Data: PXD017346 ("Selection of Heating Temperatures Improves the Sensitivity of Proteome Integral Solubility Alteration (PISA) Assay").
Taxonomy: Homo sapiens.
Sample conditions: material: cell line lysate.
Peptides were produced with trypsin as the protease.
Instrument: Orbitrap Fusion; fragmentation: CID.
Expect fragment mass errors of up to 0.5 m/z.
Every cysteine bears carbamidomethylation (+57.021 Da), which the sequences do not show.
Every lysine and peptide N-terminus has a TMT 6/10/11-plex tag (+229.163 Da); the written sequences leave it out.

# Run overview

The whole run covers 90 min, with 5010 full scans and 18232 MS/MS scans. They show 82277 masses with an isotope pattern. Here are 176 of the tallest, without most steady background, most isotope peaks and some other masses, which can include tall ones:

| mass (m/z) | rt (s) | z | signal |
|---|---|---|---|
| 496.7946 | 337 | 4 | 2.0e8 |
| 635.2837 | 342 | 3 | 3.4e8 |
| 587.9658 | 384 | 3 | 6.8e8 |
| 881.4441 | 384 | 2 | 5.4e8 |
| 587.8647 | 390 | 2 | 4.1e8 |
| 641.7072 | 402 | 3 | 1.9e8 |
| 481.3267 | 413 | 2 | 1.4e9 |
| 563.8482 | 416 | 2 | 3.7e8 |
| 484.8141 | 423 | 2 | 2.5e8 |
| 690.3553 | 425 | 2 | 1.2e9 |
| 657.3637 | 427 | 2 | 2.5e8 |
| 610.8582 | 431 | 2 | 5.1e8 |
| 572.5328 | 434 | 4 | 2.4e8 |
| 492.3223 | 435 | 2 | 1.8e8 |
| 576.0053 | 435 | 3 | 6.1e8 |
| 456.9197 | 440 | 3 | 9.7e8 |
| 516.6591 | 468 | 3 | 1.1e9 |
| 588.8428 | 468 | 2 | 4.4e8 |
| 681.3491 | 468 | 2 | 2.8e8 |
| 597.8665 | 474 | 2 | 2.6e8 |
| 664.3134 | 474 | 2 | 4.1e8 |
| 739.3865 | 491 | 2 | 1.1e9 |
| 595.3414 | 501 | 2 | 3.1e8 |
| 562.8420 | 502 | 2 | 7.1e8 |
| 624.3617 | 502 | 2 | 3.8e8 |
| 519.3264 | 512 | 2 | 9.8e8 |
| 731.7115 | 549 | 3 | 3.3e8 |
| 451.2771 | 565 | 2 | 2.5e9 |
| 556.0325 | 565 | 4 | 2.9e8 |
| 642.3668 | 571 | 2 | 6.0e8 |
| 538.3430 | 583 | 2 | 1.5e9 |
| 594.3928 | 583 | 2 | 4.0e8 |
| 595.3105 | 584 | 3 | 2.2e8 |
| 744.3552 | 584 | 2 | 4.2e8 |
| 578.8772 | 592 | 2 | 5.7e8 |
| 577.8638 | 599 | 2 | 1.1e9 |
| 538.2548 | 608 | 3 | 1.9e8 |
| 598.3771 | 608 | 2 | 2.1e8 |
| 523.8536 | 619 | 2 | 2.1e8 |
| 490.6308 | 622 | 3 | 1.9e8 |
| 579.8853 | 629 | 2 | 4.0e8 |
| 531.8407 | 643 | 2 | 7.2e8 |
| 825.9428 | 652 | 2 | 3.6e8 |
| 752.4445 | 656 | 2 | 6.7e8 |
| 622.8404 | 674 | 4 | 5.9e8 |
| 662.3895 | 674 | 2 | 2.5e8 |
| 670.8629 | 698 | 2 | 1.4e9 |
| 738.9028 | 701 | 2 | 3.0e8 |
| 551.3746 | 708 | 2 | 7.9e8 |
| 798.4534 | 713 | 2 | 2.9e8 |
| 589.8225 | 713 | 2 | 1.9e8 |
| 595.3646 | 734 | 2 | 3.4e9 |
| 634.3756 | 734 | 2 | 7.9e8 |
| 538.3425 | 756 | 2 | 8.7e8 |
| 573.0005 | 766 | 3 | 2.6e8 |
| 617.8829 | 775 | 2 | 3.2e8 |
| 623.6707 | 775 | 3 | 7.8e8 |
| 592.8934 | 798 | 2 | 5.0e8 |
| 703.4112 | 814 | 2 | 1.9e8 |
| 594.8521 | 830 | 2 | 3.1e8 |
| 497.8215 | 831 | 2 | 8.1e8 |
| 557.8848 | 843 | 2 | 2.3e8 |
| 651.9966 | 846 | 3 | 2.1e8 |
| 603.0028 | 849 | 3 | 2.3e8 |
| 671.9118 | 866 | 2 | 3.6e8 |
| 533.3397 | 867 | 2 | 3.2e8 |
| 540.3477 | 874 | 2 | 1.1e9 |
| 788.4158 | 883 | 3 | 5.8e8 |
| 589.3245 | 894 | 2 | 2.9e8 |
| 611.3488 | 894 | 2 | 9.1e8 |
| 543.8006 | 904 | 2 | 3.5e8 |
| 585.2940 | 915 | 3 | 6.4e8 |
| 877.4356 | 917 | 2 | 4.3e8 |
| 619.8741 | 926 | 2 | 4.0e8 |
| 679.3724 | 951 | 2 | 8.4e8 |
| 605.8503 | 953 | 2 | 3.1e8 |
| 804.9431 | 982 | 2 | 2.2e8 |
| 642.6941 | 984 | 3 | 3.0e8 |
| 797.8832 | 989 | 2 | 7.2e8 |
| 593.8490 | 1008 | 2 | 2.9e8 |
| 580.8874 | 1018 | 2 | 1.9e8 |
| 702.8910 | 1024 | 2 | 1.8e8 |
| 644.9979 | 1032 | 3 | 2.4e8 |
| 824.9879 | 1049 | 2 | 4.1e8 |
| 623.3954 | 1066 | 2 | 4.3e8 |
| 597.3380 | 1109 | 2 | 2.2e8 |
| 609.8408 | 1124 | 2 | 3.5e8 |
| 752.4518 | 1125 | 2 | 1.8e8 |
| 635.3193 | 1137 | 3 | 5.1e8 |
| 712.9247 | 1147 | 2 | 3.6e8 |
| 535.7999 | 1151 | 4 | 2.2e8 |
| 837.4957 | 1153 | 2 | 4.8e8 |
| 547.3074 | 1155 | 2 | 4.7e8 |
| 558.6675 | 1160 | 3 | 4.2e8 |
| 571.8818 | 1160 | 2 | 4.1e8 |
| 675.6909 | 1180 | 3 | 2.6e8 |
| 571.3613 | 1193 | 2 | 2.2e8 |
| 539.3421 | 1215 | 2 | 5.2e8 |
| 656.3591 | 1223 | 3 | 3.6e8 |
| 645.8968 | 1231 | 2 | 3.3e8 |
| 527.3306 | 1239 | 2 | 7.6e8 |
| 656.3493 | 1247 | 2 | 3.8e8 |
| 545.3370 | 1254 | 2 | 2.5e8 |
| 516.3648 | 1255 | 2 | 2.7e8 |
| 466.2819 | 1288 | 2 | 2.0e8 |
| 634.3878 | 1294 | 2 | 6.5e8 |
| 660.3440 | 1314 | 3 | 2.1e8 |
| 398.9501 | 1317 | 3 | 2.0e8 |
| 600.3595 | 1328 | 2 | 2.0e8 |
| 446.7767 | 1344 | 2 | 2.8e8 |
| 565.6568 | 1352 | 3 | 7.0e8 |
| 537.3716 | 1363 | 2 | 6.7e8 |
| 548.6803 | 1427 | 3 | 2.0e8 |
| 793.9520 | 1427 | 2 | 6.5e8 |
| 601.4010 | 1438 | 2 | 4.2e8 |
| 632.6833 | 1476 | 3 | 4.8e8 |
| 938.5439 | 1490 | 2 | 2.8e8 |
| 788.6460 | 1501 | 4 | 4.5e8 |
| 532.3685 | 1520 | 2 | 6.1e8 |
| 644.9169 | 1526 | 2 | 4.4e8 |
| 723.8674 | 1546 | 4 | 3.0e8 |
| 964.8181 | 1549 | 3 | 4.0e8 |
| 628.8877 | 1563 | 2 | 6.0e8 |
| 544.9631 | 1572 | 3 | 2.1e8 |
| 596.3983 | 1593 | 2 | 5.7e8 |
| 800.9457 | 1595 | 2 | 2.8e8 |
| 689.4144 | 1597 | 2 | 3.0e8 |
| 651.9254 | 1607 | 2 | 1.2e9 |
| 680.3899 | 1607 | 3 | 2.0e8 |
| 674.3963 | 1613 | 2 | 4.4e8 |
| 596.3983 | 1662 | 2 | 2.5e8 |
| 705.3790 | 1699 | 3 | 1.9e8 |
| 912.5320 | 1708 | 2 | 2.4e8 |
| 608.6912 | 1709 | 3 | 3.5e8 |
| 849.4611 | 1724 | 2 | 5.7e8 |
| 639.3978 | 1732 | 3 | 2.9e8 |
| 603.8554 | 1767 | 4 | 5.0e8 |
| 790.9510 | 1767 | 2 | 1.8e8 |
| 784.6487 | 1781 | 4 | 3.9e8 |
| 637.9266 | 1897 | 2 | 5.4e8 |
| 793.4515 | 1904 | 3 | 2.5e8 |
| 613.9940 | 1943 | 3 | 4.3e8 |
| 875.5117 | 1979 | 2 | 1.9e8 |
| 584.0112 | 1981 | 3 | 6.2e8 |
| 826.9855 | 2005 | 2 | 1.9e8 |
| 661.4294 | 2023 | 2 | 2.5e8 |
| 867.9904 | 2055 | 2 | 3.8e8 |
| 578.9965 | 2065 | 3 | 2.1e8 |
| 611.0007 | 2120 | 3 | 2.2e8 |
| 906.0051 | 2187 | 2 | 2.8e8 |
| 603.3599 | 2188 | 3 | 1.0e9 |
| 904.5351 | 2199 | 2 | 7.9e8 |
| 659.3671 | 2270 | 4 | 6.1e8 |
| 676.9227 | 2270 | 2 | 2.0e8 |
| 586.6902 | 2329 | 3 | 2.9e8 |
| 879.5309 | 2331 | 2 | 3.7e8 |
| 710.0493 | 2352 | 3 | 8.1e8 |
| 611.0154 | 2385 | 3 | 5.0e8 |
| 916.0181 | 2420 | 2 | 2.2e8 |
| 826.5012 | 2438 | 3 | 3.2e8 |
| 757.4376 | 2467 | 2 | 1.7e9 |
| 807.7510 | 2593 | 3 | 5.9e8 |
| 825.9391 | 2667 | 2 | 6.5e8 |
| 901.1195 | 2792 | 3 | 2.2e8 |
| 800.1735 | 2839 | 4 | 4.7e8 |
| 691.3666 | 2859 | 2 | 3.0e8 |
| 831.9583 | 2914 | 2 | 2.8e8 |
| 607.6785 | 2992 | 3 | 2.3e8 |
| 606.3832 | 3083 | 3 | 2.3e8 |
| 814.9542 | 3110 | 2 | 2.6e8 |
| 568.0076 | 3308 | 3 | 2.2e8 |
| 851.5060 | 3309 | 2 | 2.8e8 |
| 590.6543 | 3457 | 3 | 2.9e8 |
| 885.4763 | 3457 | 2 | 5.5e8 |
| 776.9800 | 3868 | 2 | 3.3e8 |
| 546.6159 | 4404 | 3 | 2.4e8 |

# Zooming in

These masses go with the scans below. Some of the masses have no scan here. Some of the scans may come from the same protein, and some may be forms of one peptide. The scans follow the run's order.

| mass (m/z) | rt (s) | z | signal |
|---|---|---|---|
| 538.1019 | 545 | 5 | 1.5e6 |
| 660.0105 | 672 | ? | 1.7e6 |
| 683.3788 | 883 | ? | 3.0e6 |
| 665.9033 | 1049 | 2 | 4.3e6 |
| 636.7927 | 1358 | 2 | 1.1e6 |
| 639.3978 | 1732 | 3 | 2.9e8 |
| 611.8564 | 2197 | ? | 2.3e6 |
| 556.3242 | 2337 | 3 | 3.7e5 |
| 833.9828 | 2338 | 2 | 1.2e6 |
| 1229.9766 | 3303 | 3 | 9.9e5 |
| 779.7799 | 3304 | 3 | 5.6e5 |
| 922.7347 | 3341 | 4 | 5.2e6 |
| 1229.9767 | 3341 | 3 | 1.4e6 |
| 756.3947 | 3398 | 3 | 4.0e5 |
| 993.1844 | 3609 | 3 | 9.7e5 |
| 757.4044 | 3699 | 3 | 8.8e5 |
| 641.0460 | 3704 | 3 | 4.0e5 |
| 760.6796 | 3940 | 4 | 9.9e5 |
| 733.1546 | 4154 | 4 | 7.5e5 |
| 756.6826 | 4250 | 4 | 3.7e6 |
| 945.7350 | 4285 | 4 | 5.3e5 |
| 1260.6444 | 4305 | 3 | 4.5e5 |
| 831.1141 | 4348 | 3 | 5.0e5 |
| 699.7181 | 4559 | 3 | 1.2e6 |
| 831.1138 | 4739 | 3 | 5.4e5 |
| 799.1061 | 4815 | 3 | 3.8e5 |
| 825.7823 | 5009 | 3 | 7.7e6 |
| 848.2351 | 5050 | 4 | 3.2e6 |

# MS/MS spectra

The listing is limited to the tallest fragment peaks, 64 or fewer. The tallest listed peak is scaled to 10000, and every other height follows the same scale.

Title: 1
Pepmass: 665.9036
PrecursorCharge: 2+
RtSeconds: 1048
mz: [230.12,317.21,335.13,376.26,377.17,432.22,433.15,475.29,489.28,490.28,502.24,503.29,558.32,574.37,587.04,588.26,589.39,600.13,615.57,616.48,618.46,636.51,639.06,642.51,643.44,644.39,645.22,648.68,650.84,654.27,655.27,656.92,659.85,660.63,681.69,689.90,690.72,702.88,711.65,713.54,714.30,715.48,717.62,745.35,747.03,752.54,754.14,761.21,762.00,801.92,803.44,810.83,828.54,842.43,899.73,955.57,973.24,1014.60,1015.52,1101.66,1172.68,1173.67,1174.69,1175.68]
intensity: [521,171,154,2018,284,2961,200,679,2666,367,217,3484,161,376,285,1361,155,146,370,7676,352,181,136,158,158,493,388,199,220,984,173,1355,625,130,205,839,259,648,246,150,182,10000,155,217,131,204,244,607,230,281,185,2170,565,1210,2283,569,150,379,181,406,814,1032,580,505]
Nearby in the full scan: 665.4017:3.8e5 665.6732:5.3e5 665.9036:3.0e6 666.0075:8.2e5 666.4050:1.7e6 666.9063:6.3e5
Peptide call: SDAIPELK [99%]
Fragment assignments:
376.26: y_1
489.28: y_2
618.46: y_3
715.48: y_4
828.54: y_5
899.73: y_6
1014.60: y_7
432.22: b_2
503.29: b_3
616.48: b_4
842.43: b_6
955.57: b_7
475.29: a_3
656.92: precursor-H2O(2+)
377.17: y_1 M+1
433.15: b_2 M+1
490.28: y_2 M+1
1015.52: y_7 M+1

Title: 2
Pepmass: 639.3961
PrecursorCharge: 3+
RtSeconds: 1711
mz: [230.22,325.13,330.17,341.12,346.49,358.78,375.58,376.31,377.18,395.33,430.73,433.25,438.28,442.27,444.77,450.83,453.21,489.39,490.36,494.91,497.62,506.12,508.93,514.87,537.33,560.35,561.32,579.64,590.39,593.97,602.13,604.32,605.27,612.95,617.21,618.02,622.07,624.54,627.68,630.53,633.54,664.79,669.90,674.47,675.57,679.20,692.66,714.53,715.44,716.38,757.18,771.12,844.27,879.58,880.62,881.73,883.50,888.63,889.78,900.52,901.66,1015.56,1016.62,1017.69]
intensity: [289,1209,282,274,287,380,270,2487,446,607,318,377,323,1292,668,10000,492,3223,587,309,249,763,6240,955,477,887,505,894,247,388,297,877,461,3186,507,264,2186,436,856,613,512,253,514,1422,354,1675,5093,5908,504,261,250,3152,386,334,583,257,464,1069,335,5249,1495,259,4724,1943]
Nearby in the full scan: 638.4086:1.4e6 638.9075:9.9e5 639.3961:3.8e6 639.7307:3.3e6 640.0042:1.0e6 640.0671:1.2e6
Peptide call: HLVLPVQPENALK [99%]
Fragment assignments:
376.31: y_1
489.39: y_2
560.35: y_3
674.47: y_4
900.52: y_6
450.83: y_6(2+)
514.87: y_7(2+)
612.95: y_9(2+)
692.66: b_4
395.33: b_5(2+)
888.63: b_6
1016.62: b_7
508.93: b_7(2+)
622.07: b_9(2+)
679.20: b_10(2+)
714.53: b_11(2+)
771.12: b_12(2+)
883.50: y_6-NH3
377.18: y_1 M+1
490.36: y_2 M+1
675.57: y_4 M+1
889.78: b_6 M+1
901.66: y_6 M+1
1017.69: b_7 M+1

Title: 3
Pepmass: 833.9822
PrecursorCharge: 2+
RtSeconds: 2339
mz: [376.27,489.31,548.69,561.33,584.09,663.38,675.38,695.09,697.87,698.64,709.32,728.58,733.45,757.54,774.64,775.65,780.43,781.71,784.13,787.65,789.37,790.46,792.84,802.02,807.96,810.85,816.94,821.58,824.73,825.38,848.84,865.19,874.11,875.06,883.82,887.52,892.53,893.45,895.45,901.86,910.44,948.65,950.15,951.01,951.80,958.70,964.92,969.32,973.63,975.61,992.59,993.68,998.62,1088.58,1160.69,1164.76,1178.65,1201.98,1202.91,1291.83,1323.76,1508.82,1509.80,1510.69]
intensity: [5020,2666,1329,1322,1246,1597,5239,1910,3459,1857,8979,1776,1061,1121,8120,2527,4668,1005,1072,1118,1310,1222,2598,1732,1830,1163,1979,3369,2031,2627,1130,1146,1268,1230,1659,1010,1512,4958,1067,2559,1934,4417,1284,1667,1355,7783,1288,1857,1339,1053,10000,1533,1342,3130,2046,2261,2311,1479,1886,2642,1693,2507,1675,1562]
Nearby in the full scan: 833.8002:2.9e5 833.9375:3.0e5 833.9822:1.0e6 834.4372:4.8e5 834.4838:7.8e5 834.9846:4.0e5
Peptide call: NYSDAIVWLK [99%]
Fragment assignments:
376.27: y_1
675.38: y_3
774.64: y_4
887.52: y_5
958.70: y_6
1160.69: y_8
1323.76: y_9
709.32: b_4
780.43: b_5
893.45: b_6
992.59: b_7
1178.65: b_8
1291.83: b_9
757.54: y_4-NH3
975.61: b_7-NH3
489.31: b_2-H2O or y_2
775.65: y_4 M+1
993.68: b_7 M+1

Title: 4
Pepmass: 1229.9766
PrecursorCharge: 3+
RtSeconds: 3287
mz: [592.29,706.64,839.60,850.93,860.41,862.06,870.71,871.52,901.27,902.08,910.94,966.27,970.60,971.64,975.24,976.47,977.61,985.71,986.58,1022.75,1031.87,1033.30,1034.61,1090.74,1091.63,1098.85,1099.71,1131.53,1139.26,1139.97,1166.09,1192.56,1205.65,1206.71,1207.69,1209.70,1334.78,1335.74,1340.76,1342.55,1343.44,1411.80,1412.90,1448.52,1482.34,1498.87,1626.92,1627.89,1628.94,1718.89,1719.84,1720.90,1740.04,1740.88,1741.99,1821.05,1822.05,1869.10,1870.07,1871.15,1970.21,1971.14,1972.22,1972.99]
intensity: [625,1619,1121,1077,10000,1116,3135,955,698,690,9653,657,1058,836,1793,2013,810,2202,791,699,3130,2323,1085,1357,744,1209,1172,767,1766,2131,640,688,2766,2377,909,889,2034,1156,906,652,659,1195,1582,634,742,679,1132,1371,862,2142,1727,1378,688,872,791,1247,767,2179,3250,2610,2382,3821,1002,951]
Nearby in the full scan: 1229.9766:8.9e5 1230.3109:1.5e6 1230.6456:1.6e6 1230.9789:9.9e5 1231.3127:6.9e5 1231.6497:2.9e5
Peptide call: LAALQLMQQNASQLETPSSLEN[+0.9840]GGPSSLESK [85%]
Fragment assignments:
592.29: y_3
976.47: y_7
1090.74: y_9
1205.65: y_10
1334.78: y_11
1718.89: y_15
860.41: y_15(2+)
910.94: y_16(2+)
975.24: y_17(2+)
1031.87: y_18(2+)
1139.26: y_20(2+)
839.60: b_6
970.60: b_7
1098.85: b_8
1340.76: b_10
1411.80: b_11
706.64: b_11(2+)
1498.87: b_12
1626.92: b_13
1740.04: b_14
870.71: b_14(2+)
1869.10: b_15
1970.21: b_16
985.71: b_16(2+)
966.27: y_17-H2O(2+)
1022.75: y_18-H2O(2+)
1209.70: b_9-NH3
971.64: b_7 M+1
977.61: y_7 M+1
1091.63: y_9 M+1
1206.71: y_10 M+1
1335.74: y_11 M+1
1627.89: b_13 M+1
1719.84: y_15 M+1
1740.88: b_14 M+1

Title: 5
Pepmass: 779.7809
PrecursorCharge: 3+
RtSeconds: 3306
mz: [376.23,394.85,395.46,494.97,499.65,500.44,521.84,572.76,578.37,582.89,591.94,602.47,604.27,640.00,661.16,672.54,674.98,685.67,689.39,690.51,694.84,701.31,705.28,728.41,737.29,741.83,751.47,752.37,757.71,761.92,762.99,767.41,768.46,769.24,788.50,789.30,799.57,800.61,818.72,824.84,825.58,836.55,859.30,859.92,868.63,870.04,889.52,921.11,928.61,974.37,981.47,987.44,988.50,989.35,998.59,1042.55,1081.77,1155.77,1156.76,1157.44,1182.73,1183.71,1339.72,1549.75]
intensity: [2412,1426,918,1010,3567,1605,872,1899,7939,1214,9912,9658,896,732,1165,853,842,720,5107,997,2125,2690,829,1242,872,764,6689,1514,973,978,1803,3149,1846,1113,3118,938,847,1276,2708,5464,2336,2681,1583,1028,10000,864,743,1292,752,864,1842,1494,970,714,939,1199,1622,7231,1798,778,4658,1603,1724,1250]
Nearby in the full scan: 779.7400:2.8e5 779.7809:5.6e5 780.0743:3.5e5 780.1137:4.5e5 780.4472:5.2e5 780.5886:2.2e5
Peptide call: VLGNWENLPSPISPDIK [99%]
Fragment assignments:
376.23: y_1
604.27: y_3
701.31: y_4
788.50: y_5
394.85: y_5(2+)
998.59: y_7
1182.73: y_9
591.94: y_9(2+)
705.28: y_11(2+)
799.57: b_5
928.61: b_6
1042.55: b_7
1155.77: b_8
578.37: b_8(2+)
1339.72: b_10
1549.75: b_12
582.89: y_9-H2O(2+)
499.65: b_3 or y_7(2+)
981.47: b_16(2+) or y_7-NH3
1156.76: b_8 M+1
1183.71: y_9 M+1

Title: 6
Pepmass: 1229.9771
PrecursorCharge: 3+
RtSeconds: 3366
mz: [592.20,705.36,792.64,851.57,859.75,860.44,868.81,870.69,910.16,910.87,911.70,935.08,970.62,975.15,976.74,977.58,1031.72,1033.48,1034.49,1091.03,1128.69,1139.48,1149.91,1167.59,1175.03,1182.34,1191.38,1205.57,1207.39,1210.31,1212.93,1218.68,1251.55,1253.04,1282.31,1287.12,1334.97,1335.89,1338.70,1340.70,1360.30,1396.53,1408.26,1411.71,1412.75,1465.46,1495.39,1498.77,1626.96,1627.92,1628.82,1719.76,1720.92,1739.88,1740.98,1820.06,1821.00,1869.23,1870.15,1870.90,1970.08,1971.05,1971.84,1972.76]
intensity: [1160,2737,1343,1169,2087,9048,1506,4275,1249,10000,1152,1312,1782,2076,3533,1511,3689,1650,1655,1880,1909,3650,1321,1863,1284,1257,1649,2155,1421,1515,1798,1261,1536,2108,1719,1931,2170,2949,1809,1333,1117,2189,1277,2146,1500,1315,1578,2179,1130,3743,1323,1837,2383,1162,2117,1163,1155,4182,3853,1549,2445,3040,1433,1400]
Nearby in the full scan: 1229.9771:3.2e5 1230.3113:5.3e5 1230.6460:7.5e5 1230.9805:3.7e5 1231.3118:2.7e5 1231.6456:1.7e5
The same precursor as scan 4. Shared peaks include scan 4's b_15, b_16, y_3, y_10, y_16(2+), y_17(2+), y_18(2+) and y_20(2+).
Peptide call: LAALQLMQQNASQLETPSSLEN[+0.9840]GGPSSLESK [95%]
Fragment assignments:
592.20: y_3
705.36: y_4
792.64: y_5
1033.48: y_8
1205.57: y_10
859.75: y_15(2+)
1820.06: y_16
910.87: y_16(2+)
975.15: y_17(2+)
1031.72: y_18(2+)
1139.48: y_20(2+)
1175.03: y_21(2+)
970.62: b_7
1340.70: b_10
1411.71: b_11
1498.77: b_12
1626.96: b_13
1739.88: b_14
870.69: b_14(2+)
1869.23: b_15
935.08: b_15(2+)
1970.08: b_16
1034.49: b_17(2+)
976.74: y_7 or b_16-H2O(2+)
1412.75: b_11 M+1
1821.00: y_16 M+1
1870.15: b_15 M+1
1971.05: b_16 M+1

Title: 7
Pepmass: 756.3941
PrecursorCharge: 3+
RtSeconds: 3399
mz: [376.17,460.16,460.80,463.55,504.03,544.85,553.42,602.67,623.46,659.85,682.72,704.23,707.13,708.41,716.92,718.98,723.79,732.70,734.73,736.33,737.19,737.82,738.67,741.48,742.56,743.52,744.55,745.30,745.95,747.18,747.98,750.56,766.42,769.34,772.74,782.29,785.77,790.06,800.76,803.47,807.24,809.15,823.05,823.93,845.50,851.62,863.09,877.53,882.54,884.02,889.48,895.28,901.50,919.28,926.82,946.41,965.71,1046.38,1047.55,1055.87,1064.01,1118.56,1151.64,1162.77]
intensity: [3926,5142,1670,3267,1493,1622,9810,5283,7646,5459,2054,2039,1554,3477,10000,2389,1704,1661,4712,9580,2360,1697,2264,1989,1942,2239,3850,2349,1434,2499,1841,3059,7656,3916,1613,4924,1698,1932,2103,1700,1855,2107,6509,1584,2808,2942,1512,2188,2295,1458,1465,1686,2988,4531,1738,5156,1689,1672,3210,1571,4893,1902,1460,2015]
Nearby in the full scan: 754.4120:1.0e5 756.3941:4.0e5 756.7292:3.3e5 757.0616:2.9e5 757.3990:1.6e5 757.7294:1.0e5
Peptide call: EEFFHWVNNVLCSK [99%]
Fragment assignments:
376.17: y_1
623.46: y_3
736.33: y_4
1162.77: y_8
743.52: y_10(2+)
782.29: b_4
919.28: b_5
553.42: b_6(2+)
602.67: b_7(2+)
659.85: b_8(2+)
716.92: b_9(2+)
766.42: b_10(2+)
823.05: b_11(2+)
946.41: b_13(2+)
460.16: a_2 or b_5(2+)
750.56: precursor-H2O(3+)
737.19: y_4 M+1

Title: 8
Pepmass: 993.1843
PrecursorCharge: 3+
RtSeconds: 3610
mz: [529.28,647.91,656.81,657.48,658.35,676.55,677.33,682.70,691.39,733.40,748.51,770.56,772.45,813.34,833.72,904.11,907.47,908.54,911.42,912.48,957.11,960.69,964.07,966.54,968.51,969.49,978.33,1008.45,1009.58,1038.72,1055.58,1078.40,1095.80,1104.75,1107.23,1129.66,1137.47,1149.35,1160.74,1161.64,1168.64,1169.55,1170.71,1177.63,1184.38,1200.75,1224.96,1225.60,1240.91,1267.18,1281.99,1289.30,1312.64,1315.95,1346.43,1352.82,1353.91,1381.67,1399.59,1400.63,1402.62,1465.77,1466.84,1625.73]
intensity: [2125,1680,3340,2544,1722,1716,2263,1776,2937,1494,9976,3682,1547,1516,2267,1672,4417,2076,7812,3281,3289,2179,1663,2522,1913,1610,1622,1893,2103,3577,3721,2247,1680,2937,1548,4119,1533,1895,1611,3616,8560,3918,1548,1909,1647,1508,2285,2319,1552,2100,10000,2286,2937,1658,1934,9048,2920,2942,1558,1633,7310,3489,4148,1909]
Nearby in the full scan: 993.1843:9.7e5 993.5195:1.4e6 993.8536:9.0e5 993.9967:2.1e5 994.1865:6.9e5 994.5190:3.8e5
Peptide call: EQNFYGSQESIIALCTHLQQLIR [99%]
Fragment assignments:
529.28: y_4
657.48: y_5
770.56: y_6
907.47: y_7
1008.45: y_8
1168.64: y_9
1281.99: y_10
1352.82: y_11
677.33: y_11(2+)
1465.77: y_12
733.40: y_12(2+)
833.72: y_14(2+)
748.51: b_4
911.42: b_5
968.51: b_6
1055.58: b_7
1312.64: b_9
1399.59: b_10
1625.73: b_12
813.34: b_12(2+)
1104.75: b_17(2+)
1225.60: b_19(2+)
1289.30: b_20(2+)
1402.62: b_22(2+)
1381.67: b_10-H2O
1095.80: b_17-H2O(2+)
908.54: y_7 M+1
912.48: b_5 M+1
1169.55: y_9 M+1
1353.91: y_11 M+1
1400.63: b_10 M+1

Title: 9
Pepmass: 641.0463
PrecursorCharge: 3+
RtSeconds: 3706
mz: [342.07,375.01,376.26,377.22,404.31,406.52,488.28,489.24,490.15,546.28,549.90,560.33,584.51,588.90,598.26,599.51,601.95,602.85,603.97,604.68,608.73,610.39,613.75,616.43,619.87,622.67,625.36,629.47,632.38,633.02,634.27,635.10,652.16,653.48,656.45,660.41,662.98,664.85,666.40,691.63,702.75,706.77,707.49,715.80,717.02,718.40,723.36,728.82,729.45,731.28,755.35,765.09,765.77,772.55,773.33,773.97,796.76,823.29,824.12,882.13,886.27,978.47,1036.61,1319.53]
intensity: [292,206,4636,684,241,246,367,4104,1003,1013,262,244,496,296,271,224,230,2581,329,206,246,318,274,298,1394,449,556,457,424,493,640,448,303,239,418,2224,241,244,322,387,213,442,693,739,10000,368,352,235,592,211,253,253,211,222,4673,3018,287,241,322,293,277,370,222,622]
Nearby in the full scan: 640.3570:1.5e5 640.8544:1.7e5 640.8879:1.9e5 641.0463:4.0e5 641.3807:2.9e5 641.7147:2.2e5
Peptide call: YVWNGELLDIIK [99%]
Fragment assignments:
376.26: y_1
489.24: y_2
978.47: b_6
546.28: b_7(2+)
602.85: b_8(2+)
1319.53: b_9
660.41: b_9(2+)
717.02: b_10(2+)
773.33: b_11(2+)
377.22: y_1 M+1
490.15: y_2 M+1

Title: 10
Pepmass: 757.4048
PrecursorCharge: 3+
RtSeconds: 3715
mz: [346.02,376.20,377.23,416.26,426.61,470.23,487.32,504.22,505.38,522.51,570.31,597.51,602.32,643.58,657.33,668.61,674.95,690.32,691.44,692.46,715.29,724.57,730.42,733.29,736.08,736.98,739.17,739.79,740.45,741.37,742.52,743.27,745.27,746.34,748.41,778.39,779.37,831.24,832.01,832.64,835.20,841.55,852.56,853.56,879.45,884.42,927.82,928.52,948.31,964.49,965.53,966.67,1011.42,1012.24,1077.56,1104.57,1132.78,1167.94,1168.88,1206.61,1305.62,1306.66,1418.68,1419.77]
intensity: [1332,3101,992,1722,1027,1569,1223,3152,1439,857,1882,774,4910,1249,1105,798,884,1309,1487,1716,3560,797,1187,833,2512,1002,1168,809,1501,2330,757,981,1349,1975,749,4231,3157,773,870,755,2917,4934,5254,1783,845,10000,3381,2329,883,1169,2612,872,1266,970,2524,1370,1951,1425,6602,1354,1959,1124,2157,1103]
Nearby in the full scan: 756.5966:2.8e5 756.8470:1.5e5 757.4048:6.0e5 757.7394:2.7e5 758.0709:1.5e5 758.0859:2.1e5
Peptide call: NLLSSW[+31.9898]DEVIHIADQLR [85%]
Fragment assignments:
416.26: y_3
602.32: y_5
715.29: y_6
852.56: y_7
965.53: y_8
597.51: y_10(2+)
964.49: y_16(2+)
570.31: b_3
657.33: b_4
1077.56: b_7
1206.61: b_8
1305.62: b_9
1418.68: b_10
778.39: b_11(2+)
835.20: b_12(2+)
927.82: b_14(2+)
853.56: y_7 M+1
966.67: y_8 M+1
1306.66: b_9 M+1
1419.77: b_10 M+1

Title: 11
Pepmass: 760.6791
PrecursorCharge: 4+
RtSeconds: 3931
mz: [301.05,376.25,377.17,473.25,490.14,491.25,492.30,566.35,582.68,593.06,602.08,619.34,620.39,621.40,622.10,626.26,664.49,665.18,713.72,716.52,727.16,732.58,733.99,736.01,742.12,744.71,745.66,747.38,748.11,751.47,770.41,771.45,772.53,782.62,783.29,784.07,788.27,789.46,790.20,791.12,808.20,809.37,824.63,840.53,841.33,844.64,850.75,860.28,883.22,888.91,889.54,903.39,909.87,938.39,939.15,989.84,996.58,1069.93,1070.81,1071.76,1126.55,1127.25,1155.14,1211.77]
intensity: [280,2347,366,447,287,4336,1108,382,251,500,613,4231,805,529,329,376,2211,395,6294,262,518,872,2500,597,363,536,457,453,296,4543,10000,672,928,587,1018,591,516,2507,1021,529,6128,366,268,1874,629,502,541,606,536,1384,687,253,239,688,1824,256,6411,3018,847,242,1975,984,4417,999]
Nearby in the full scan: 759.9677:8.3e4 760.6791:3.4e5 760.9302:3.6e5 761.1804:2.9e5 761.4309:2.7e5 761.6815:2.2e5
Peptide call: EM[+15.9949]IQLPGARPILDPVDFLGLQDK [98%]
Fragment assignments:
376.25: y_1
491.25: y_2
732.58: y_4
789.46: y_5
808.20: y_20(3+)
747.38: b_4
783.29: b_12(2+)
840.53: b_13(2+)
888.91: b_14(2+)
1069.93: b_17(2+)
1126.55: b_18(2+)
473.25: y_2-H2O
772.53: y_5-NH3
619.34: y_3 or b_3
377.17: y_1 M+1
492.30: y_2 M+1

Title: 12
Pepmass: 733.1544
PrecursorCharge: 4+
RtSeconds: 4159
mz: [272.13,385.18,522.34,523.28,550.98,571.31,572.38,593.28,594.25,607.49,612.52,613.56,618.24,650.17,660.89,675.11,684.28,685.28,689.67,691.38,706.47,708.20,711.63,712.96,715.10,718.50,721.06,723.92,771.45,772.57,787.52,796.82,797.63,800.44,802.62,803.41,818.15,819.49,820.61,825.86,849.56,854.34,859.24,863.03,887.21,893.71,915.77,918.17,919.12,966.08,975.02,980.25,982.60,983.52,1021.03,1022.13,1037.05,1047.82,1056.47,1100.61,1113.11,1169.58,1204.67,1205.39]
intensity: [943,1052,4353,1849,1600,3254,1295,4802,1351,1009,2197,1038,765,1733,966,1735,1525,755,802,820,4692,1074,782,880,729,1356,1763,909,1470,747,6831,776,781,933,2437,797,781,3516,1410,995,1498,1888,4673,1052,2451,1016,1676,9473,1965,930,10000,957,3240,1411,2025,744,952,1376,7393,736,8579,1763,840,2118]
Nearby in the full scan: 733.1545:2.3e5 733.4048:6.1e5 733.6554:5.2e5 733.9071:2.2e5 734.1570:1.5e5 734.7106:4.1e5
Peptide call: LLDLSSNQLIDENQLYLIAHLPR with a sodium ion in place of a proton (+21.982 Da) (unlocalised) [90%]
Fragment assignments:
272.13: y_2
385.18: y_3
522.34: y_4
593.28: y_5
706.47: y_6
819.49: y_7
982.60: y_8
612.52: y_10(2+)
802.62: y_13(2+)
859.24: y_14(2+)
915.77: y_15(2+)
691.38: y_17(3+)
787.52: y_20(3+)
571.31: b_3
771.45: b_5
1100.61: b_8
796.82: b_12(2+)
918.17: b_14(2+)
1056.47: b_16(2+)
1169.58: b_18(2+)
1204.67: b_19(2+)
523.28: y_4 M+1
572.38: b_3 M+1
594.25: y_5 M+1
772.57: b_5 M+1
820.61: y_7 M+1
983.52: y_8 M+1

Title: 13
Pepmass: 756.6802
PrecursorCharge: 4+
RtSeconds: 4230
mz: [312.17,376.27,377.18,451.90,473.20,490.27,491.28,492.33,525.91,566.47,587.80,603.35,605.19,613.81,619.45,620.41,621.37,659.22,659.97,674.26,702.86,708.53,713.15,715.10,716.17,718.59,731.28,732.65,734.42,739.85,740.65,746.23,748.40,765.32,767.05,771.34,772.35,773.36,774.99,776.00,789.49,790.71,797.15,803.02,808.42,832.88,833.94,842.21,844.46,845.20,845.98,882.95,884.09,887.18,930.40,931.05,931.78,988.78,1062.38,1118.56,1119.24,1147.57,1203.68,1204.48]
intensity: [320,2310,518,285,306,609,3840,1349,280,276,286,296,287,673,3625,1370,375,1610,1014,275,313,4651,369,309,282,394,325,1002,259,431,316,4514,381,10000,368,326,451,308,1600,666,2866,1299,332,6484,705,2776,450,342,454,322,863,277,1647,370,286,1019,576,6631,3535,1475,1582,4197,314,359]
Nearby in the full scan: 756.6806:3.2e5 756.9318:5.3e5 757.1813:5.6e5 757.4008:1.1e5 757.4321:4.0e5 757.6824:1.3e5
Compared with scan 11, the neutral mass is about 16.00 Da lighter. Shared peaks include scan 11's y_1, y_2, y_4 and y_5. Shifted by that mass, divided by the ion's charge: that scan's b_12(2+) to 774.99, b_13(2+) to 832.88, b_18(2+) to 1118.56.
Peptide call: EMIQLPGARPILDPVDFLGLQDK [99%]
Fragment assignments:
376.27: y_1
491.28: y_2
619.45: y_3
732.65: y_4
789.49: y_5
451.90: y_6(2+)
1147.57: y_19(2+)
765.32: y_19(3+)
490.27: b_2
603.35: b_3
844.46: b_5
718.59: b_11(2+)
774.99: b_12(2+)
832.88: b_13(2+)
1118.56: b_18(2+)
377.18: y_1 M+1
492.33: y_2 M+1
620.41: y_3 M+1

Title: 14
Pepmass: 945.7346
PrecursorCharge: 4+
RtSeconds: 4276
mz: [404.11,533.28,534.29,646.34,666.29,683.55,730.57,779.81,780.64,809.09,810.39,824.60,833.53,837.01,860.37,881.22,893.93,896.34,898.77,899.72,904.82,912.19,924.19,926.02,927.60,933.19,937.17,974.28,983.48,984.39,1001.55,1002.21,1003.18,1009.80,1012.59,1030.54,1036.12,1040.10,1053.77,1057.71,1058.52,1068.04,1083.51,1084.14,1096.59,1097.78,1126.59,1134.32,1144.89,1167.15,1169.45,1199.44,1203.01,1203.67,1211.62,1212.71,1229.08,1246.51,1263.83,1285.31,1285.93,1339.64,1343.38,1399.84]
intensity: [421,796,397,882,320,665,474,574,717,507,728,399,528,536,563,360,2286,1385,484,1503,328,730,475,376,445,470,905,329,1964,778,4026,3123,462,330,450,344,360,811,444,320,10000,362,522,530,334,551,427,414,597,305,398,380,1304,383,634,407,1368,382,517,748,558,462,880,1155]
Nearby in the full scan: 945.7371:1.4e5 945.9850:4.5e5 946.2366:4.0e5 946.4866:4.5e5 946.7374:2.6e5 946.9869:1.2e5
Peptide call: ILNDVQDRFEVNISELPDEIDISSYIEQTR [99%]
Fragment assignments:
533.28: y_4
646.34: y_5
896.34: y_7
983.48: y_8
1096.59: y_9
1211.62: y_10
893.93: b_13(2+)
937.17: b_14(2+)
1001.55: b_15(2+)
1058.52: b_16(2+)
1229.08: b_19(2+)
1285.31: b_20(2+)
984.39: y_8 M+1
1212.71: y_10 M+1

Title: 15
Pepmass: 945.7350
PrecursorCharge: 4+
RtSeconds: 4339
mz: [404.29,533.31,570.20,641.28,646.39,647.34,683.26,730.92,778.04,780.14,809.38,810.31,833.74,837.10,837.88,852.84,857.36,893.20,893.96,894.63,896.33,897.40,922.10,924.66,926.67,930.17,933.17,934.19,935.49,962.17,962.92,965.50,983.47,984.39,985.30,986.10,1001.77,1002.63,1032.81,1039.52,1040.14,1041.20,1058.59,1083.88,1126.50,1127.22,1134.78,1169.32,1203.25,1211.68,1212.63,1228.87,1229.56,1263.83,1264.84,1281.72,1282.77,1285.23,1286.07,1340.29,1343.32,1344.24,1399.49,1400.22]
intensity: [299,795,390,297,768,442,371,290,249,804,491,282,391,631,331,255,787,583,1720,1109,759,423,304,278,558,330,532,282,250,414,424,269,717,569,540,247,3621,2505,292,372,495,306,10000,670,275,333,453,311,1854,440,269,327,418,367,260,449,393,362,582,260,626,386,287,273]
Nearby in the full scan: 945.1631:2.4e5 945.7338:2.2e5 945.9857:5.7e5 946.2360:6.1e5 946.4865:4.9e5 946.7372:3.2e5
The same precursor as scan 14. The peaks in common include scan 14's b_13(2+), b_15(2+), b_20(2+), y_4, y_5, y_8 and y_10.
Peptide call: ILNDVQDRFEVNISELPDEIDISSYIEQTR [99%]
Fragment assignments:
404.29: y_3
533.31: y_4
646.39: y_5
809.38: y_6
983.47: y_8
1211.68: y_10
780.14: b_11(2+)
893.96: b_13(2+)
1001.77: b_15(2+)
1285.23: b_20(2+)
965.50: y_8-H2O
894.63: b_6-H2O
810.31: y_6 M+1
984.39: y_8 M+1
1212.63: y_10 M+1

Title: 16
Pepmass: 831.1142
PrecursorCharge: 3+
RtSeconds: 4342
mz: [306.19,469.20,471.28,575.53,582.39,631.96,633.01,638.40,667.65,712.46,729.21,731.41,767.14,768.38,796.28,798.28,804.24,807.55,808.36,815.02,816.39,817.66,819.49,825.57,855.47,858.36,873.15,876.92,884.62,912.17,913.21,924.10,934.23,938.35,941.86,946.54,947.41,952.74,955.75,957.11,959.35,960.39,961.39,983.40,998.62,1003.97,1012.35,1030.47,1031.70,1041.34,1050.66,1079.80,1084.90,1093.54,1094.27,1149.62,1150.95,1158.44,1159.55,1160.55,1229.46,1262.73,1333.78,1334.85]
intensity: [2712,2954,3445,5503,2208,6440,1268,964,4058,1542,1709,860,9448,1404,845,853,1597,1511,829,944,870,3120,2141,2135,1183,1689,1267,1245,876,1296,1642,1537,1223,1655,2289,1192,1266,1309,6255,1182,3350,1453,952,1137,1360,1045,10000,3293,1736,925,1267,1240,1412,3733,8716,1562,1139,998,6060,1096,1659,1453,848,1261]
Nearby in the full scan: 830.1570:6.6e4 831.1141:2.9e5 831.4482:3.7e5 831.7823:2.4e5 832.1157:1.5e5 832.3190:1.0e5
Peptide call: LQPGSLPQVLAQATEM[+15.9949]LYMR [99%]
Fragment assignments:
306.19: y_2
469.20: y_3
582.39: y_4
729.21: y_5
858.36: y_6
959.35: y_7
1030.47: y_8
1158.44: y_9
1229.46: y_10
934.23: y_16(2+)
471.28: b_2
712.46: b_5
1050.66: b_8
1149.62: b_9
575.53: b_9(2+)
1262.73: b_10
631.96: b_10(2+)
1333.78: b_11
667.65: b_11(2+)
731.41: b_12(2+)
767.14: b_13(2+)
817.66: b_14(2+)
955.75: b_16(2+)
1012.35: b_17(2+)
1093.54: b_18(2+)
1159.55: b_19(2+)
807.55: b_6-H2O
873.15: b_15-H2O(2+)
946.54: b_16-H2O(2+)
808.36: b_6-H2O M+1
960.39: y_7 M+1

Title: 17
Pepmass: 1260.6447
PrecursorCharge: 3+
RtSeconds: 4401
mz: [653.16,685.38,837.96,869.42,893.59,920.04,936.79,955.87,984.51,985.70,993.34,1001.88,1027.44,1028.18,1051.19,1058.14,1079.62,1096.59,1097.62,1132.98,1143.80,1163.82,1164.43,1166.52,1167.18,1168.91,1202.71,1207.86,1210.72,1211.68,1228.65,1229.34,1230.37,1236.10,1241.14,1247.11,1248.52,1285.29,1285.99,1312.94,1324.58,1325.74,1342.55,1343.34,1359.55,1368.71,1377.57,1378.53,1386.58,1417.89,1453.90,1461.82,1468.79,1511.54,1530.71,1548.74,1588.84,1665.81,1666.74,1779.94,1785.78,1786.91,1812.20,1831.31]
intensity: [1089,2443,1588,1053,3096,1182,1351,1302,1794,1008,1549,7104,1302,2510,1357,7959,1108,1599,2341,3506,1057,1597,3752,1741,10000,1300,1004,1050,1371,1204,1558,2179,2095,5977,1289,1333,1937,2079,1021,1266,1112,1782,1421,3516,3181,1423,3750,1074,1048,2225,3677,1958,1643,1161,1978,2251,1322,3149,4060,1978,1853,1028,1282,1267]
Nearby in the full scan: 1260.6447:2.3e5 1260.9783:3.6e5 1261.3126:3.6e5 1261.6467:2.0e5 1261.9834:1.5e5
Same neutral mass as scan 15, at another charge. Shared peaks include scan 15's b_13(2+), b_15(2+) and b_20(2+).
Peptide call: ILNDVQDRFEVNISELPDEIDISSYIEQTR [90%]
Fragment assignments:
1096.59: y_9
1324.58: y_11
1453.90: y_12
1665.81: y_14
1377.57: y_23(2+)
1548.74: y_26(2+)
685.38: b_4
1027.44: b_7
1785.78: b_13
893.59: b_13(2+)
1001.88: b_15(2+)
1058.14: b_16(2+)
1164.43: b_18(2+)
1228.65: b_19(2+)
1285.29: b_20(2+)
1342.55: b_21(2+)
1079.62: y_9-NH3
1097.62: b_17-H2O(2+)
1666.74: y_14 M+1
1786.91: b_13 M+1

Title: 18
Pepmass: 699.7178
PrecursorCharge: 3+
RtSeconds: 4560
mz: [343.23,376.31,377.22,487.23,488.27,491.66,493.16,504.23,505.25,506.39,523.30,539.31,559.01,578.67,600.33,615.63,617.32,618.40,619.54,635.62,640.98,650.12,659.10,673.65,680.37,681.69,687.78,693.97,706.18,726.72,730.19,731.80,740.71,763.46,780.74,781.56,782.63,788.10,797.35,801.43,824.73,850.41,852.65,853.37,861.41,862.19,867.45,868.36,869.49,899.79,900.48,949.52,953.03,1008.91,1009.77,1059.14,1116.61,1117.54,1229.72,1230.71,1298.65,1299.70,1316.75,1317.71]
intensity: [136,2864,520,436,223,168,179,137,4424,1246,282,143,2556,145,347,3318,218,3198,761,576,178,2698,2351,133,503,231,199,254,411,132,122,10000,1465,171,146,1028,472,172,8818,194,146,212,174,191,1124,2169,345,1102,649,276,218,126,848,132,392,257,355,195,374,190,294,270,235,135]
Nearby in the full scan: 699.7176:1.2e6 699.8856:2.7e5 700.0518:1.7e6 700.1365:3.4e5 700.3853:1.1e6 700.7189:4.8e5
Peptide call: LPVMMDEALSYLEK [99%]
Fragment assignments:
376.31: y_1
505.25: y_2
618.40: y_3
781.56: y_4
868.36: y_5
523.30: b_7(2+)
1116.61: b_8
559.01: b_8(2+)
1229.72: b_9
615.63: b_9(2+)
1316.75: b_10
659.10: b_10(2+)
740.71: b_11(2+)
797.35: b_12(2+)
861.41: b_13(2+)
487.23: y_2-H2O
600.33: y_3-H2O
850.41: y_5-H2O
1298.65: b_10-H2O
650.12: b_10-H2O(2+)
731.80: b_11-H2O(2+)
693.97: precursor-H2O(3+)
377.22: y_1 M+1
506.39: y_2 M+1
619.54: y_3 M+1
782.63: y_4 M+1
869.49: y_5 M+1
1117.54: b_8 M+1
1230.71: b_9 M+1
1299.70: b_10-H2O M+1
1317.71: b_10 M+1

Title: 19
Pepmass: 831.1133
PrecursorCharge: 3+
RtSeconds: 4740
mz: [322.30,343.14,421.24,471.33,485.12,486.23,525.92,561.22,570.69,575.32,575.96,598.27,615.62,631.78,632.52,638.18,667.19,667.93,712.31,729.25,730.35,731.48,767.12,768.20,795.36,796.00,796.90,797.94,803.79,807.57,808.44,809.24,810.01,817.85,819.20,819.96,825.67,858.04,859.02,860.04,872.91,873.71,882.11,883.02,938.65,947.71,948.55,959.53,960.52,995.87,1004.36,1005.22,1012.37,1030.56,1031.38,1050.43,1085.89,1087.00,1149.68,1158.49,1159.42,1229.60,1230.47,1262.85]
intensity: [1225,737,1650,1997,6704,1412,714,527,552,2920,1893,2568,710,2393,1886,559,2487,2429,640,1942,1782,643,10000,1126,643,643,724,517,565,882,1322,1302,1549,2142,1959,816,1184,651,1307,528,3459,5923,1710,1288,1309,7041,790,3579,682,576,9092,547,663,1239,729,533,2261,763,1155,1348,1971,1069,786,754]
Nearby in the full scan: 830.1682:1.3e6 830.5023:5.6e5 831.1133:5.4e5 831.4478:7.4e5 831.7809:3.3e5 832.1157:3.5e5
The same precursor as scan 16, but 7 min later. A modification may sit on another residue here, which would move the fragments between the two sites. Shared peaks include that scan's b_13(2+), b_14(2+), b_19(2+), y_5, y_7, y_8, y_9 and y_10.
Peptide call: LQPGSLPQVLAQATEMLYM[+15.9949]R [99%]
Fragment assignments:
322.30: y_2
485.12: y_3
598.27: y_4
729.25: y_5
959.53: y_7
1030.56: y_8
1158.49: y_9
1229.60: y_10
343.14: b_1
471.33: b_2
1050.43: b_8
1149.68: b_9
1262.85: b_10
631.78: b_10(2+)
667.19: b_11(2+)
767.12: b_13(2+)
817.85: b_14(2+)
947.71: b_16(2+)
1004.36: b_17(2+)
1085.89: b_18(2+)
1159.42: b_19(2+)
1012.37: y_8-H2O
807.57: b_6-H2O
872.91: b_15-H2O(2+)
938.65: b_16-H2O(2+)
808.44: b_6-NH3 or b_14-H2O(2+)
486.23: y_3 M+1
960.52: y_7 M+1
1031.38: y_8 M+1
1230.47: y_10 M+1

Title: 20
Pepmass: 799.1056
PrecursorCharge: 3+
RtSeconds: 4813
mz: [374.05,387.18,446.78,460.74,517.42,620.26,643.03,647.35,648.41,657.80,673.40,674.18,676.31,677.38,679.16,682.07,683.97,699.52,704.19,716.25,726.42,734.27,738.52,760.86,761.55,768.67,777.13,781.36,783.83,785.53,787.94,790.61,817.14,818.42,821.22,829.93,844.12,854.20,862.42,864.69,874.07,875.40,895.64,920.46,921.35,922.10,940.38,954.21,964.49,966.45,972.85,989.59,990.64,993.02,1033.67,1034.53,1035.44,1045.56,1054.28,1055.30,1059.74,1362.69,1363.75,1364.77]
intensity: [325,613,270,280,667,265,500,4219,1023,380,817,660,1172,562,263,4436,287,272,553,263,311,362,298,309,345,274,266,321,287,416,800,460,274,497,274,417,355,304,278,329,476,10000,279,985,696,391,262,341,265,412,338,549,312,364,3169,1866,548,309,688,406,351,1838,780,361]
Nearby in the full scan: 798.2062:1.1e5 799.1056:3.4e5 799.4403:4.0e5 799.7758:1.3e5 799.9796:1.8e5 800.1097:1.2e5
Peptide call: YIGLPFIPYLDNLPNFNR [90%]
Fragment assignments:
647.35: y_5
989.59: y_8
1362.69: y_11
682.07: y_11(2+)
738.52: y_12(2+)
676.31: b_4
920.46: b_6
1033.67: b_7
761.55: b_11(2+)
875.40: b_13(2+)
648.41: y_5 M+1
677.38: b_4 M+1
921.35: b_6 M+1
990.64: y_8 M+1
1034.53: b_7 M+1
1363.75: y_11 M+1

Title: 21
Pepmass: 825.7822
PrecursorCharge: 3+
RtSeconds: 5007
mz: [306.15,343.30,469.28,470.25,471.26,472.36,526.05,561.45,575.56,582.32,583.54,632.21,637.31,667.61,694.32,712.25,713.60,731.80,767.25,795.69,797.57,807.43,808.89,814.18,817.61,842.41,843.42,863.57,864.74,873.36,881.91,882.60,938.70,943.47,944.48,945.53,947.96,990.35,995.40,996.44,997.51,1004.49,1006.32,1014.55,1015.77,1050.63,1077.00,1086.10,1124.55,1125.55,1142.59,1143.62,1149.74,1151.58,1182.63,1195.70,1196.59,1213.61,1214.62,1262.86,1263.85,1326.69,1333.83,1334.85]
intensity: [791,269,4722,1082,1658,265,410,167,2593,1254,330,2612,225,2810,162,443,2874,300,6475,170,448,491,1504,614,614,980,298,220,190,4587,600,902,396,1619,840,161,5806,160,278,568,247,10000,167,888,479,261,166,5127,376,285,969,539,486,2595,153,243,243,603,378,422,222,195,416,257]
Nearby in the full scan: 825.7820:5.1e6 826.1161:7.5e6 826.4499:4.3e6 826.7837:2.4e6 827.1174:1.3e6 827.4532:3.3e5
Relative to scan 19, this peptide measures about 15.99 Da lighter. The peaks in common include scan 19's b_8, b_9, b_10, b_10(2+), b_11(2+), b_13(2+), b_16(2+) and b_17(2+). Shifted by that mass, divided by the ion's charge: scan 19's b_19(2+) to 1151.58, y_2 to 306.15, y_3 to 469.28, y_4 to 582.32, y_7 to 943.47.
Peptide call: LQPGSLPQVLAQATEMLYMR [99%]
Fragment assignments:
306.15: y_2
469.28: y_3
582.32: y_4
842.41: y_6
943.47: y_7
1014.55: y_8
1142.59: y_9
1213.61: y_10
1326.69: y_11
713.60: y_12(2+)
882.60: y_15(2+)
343.30: b_1
471.26: b_2
1050.63: b_8
1149.74: b_9
575.56: b_9(2+)
1262.86: b_10
632.21: b_10(2+)
1333.83: b_11
667.61: b_11(2+)
767.25: b_13(2+)
947.96: b_16(2+)
1004.49: b_17(2+)
1151.58: b_19(2+)
996.44: y_8-H2O
1124.55: y_9-H2O
1196.59: y_10-NH3
807.43: b_6-H2O
938.70: b_16-H2O(2+)
797.57: a_6
873.36: b_15-H2O(2+) or y_15-H2O(2+)
470.25: y_3 M+1
843.42: y_6 M+1
944.48: y_7 M+1
1143.62: y_9 M+1
1214.62: y_10 M+1
1263.85: b_10 M+1
1334.85: b_11 M+1

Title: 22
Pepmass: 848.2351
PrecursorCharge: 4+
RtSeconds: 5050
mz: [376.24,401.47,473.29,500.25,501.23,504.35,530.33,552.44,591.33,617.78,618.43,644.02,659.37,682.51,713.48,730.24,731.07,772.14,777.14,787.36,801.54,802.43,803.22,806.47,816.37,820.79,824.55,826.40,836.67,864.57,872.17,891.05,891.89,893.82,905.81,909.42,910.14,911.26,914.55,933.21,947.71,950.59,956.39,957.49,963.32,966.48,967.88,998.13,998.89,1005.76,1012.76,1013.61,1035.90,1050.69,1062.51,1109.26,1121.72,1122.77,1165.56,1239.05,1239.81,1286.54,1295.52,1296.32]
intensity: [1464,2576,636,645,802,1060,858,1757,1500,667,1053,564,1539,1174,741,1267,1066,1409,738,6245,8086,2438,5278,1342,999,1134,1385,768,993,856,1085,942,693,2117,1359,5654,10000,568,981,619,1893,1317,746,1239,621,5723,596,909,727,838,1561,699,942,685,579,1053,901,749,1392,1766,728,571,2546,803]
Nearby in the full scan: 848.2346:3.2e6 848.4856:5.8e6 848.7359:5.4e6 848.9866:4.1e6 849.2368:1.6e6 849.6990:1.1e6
Peptide call: FTAPSMASVLEQLNVIN[+0.9840]GILFIPLSQK [55%] / FTAPSMASVLEQLN[+0.9840]VINGILFIPLSQK [10%]
Fragment assignments under the best match:
376.24: y_1
504.35: y_2
591.33: y_3
801.54: y_5
401.47: y_5(2+)
914.55: y_6
787.36: y_12(2+)
836.67: y_13(2+)
893.82: y_14(2+)
864.57: b_6
1121.72: b_9
803.22: b_13(2+)
909.42: b_15(2+)
966.48: b_16(2+)
1165.56: b_20(2+)
1239.05: b_21(2+)
1295.52: b_22(2+)
802.43: y_5 M+1
1122.77: b_9 M+1

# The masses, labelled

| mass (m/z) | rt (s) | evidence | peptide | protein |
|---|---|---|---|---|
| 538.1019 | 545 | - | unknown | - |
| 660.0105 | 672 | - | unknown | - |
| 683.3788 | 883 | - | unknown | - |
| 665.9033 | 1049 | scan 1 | SDAIPELK | MDH2 |
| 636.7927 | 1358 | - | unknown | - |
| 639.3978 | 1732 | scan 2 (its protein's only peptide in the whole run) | HLVLPVQPENALK | TOR1AIP1 (rests on one peptide) |
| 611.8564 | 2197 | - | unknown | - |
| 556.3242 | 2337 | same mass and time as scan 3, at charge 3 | NYSDAIVWLK | NARS1 |
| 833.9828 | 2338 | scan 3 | NYSDAIVWLK | NARS1 |
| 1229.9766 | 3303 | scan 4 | LAALQLMQQNASQLETPSSLEN[+0.9840]GGPSSLESK | CLUH |
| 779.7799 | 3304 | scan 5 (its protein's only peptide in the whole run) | VLGNWENLPSPISPDIK | SCYL2 (rests on one peptide) |
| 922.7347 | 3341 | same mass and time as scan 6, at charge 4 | LAALQLMQQNASQLETPSSLEN[+0.9840]GGPSSLESK | CLUH |
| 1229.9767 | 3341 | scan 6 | LAALQLMQQNASQLETPSSLEN[+0.9840]GGPSSLESK | CLUH |
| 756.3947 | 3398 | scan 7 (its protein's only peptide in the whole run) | EEFFHWVNNVLCSK | NGLY1 (rests on one peptide) |
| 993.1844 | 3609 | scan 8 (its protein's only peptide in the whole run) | EQNFYGSQESIIALCTHLQQLIR | ARMT1 (rests on one peptide) |
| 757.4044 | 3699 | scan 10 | NLLSSW[+31.9898]DEVIHIADQLR | TBCE |
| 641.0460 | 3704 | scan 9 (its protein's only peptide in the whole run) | YVWNGELLDIIK | FIG4 (rests on one peptide) |
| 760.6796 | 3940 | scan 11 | EM[+15.9949]IQLPGARPILDPVDFLGLQDK | FDXR |
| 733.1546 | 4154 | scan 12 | LLDLSSNQLIDENQLYLIAHLPR plus a sodium ion in place of a proton (+21.982 Da), site not determined | TBCE |
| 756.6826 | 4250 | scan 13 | EMIQLPGARPILDPVDFLGLQDK | FDXR |
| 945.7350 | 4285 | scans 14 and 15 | ILNDVQDRFEVNISELPDEIDISSYIEQTR | DDX39B |
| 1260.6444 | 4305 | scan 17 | ILNDVQDRFEVNISELPDEIDISSYIEQTR | DDX39B |
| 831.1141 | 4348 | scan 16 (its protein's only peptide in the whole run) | LQPGSLPQVLAQATEM[+15.9949]LYMR | NCBP1 (rests on one peptide) |
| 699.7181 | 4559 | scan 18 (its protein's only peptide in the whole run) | LPVMMDEALSYLEK | ALG5 (rests on one peptide) |
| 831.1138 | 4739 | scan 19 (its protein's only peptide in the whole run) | LQPGSLPQVLAQATEMLYM[+15.9949]R | NCBP1 (rests on one peptide) |
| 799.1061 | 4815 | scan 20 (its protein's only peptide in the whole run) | YIGLPFIPYLDNLPNFNR | GSPT1 (rests on one peptide) |
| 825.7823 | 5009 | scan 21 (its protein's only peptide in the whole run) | LQPGSLPQVLAQATEMLYMR | NCBP1 (rests on one peptide) |
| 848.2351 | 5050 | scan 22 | FTAPSMASVLEQLNVIN[+0.9840]GILFIPLSQK (uncertain) | CLUH, if the peptide is right |

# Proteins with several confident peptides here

- Scans 10 and 12: 2 peptides of Tubulin-specific chaperone E (TBCE, Q15813). These scans cover residues 163-179 and 256-278 of its 527 residues.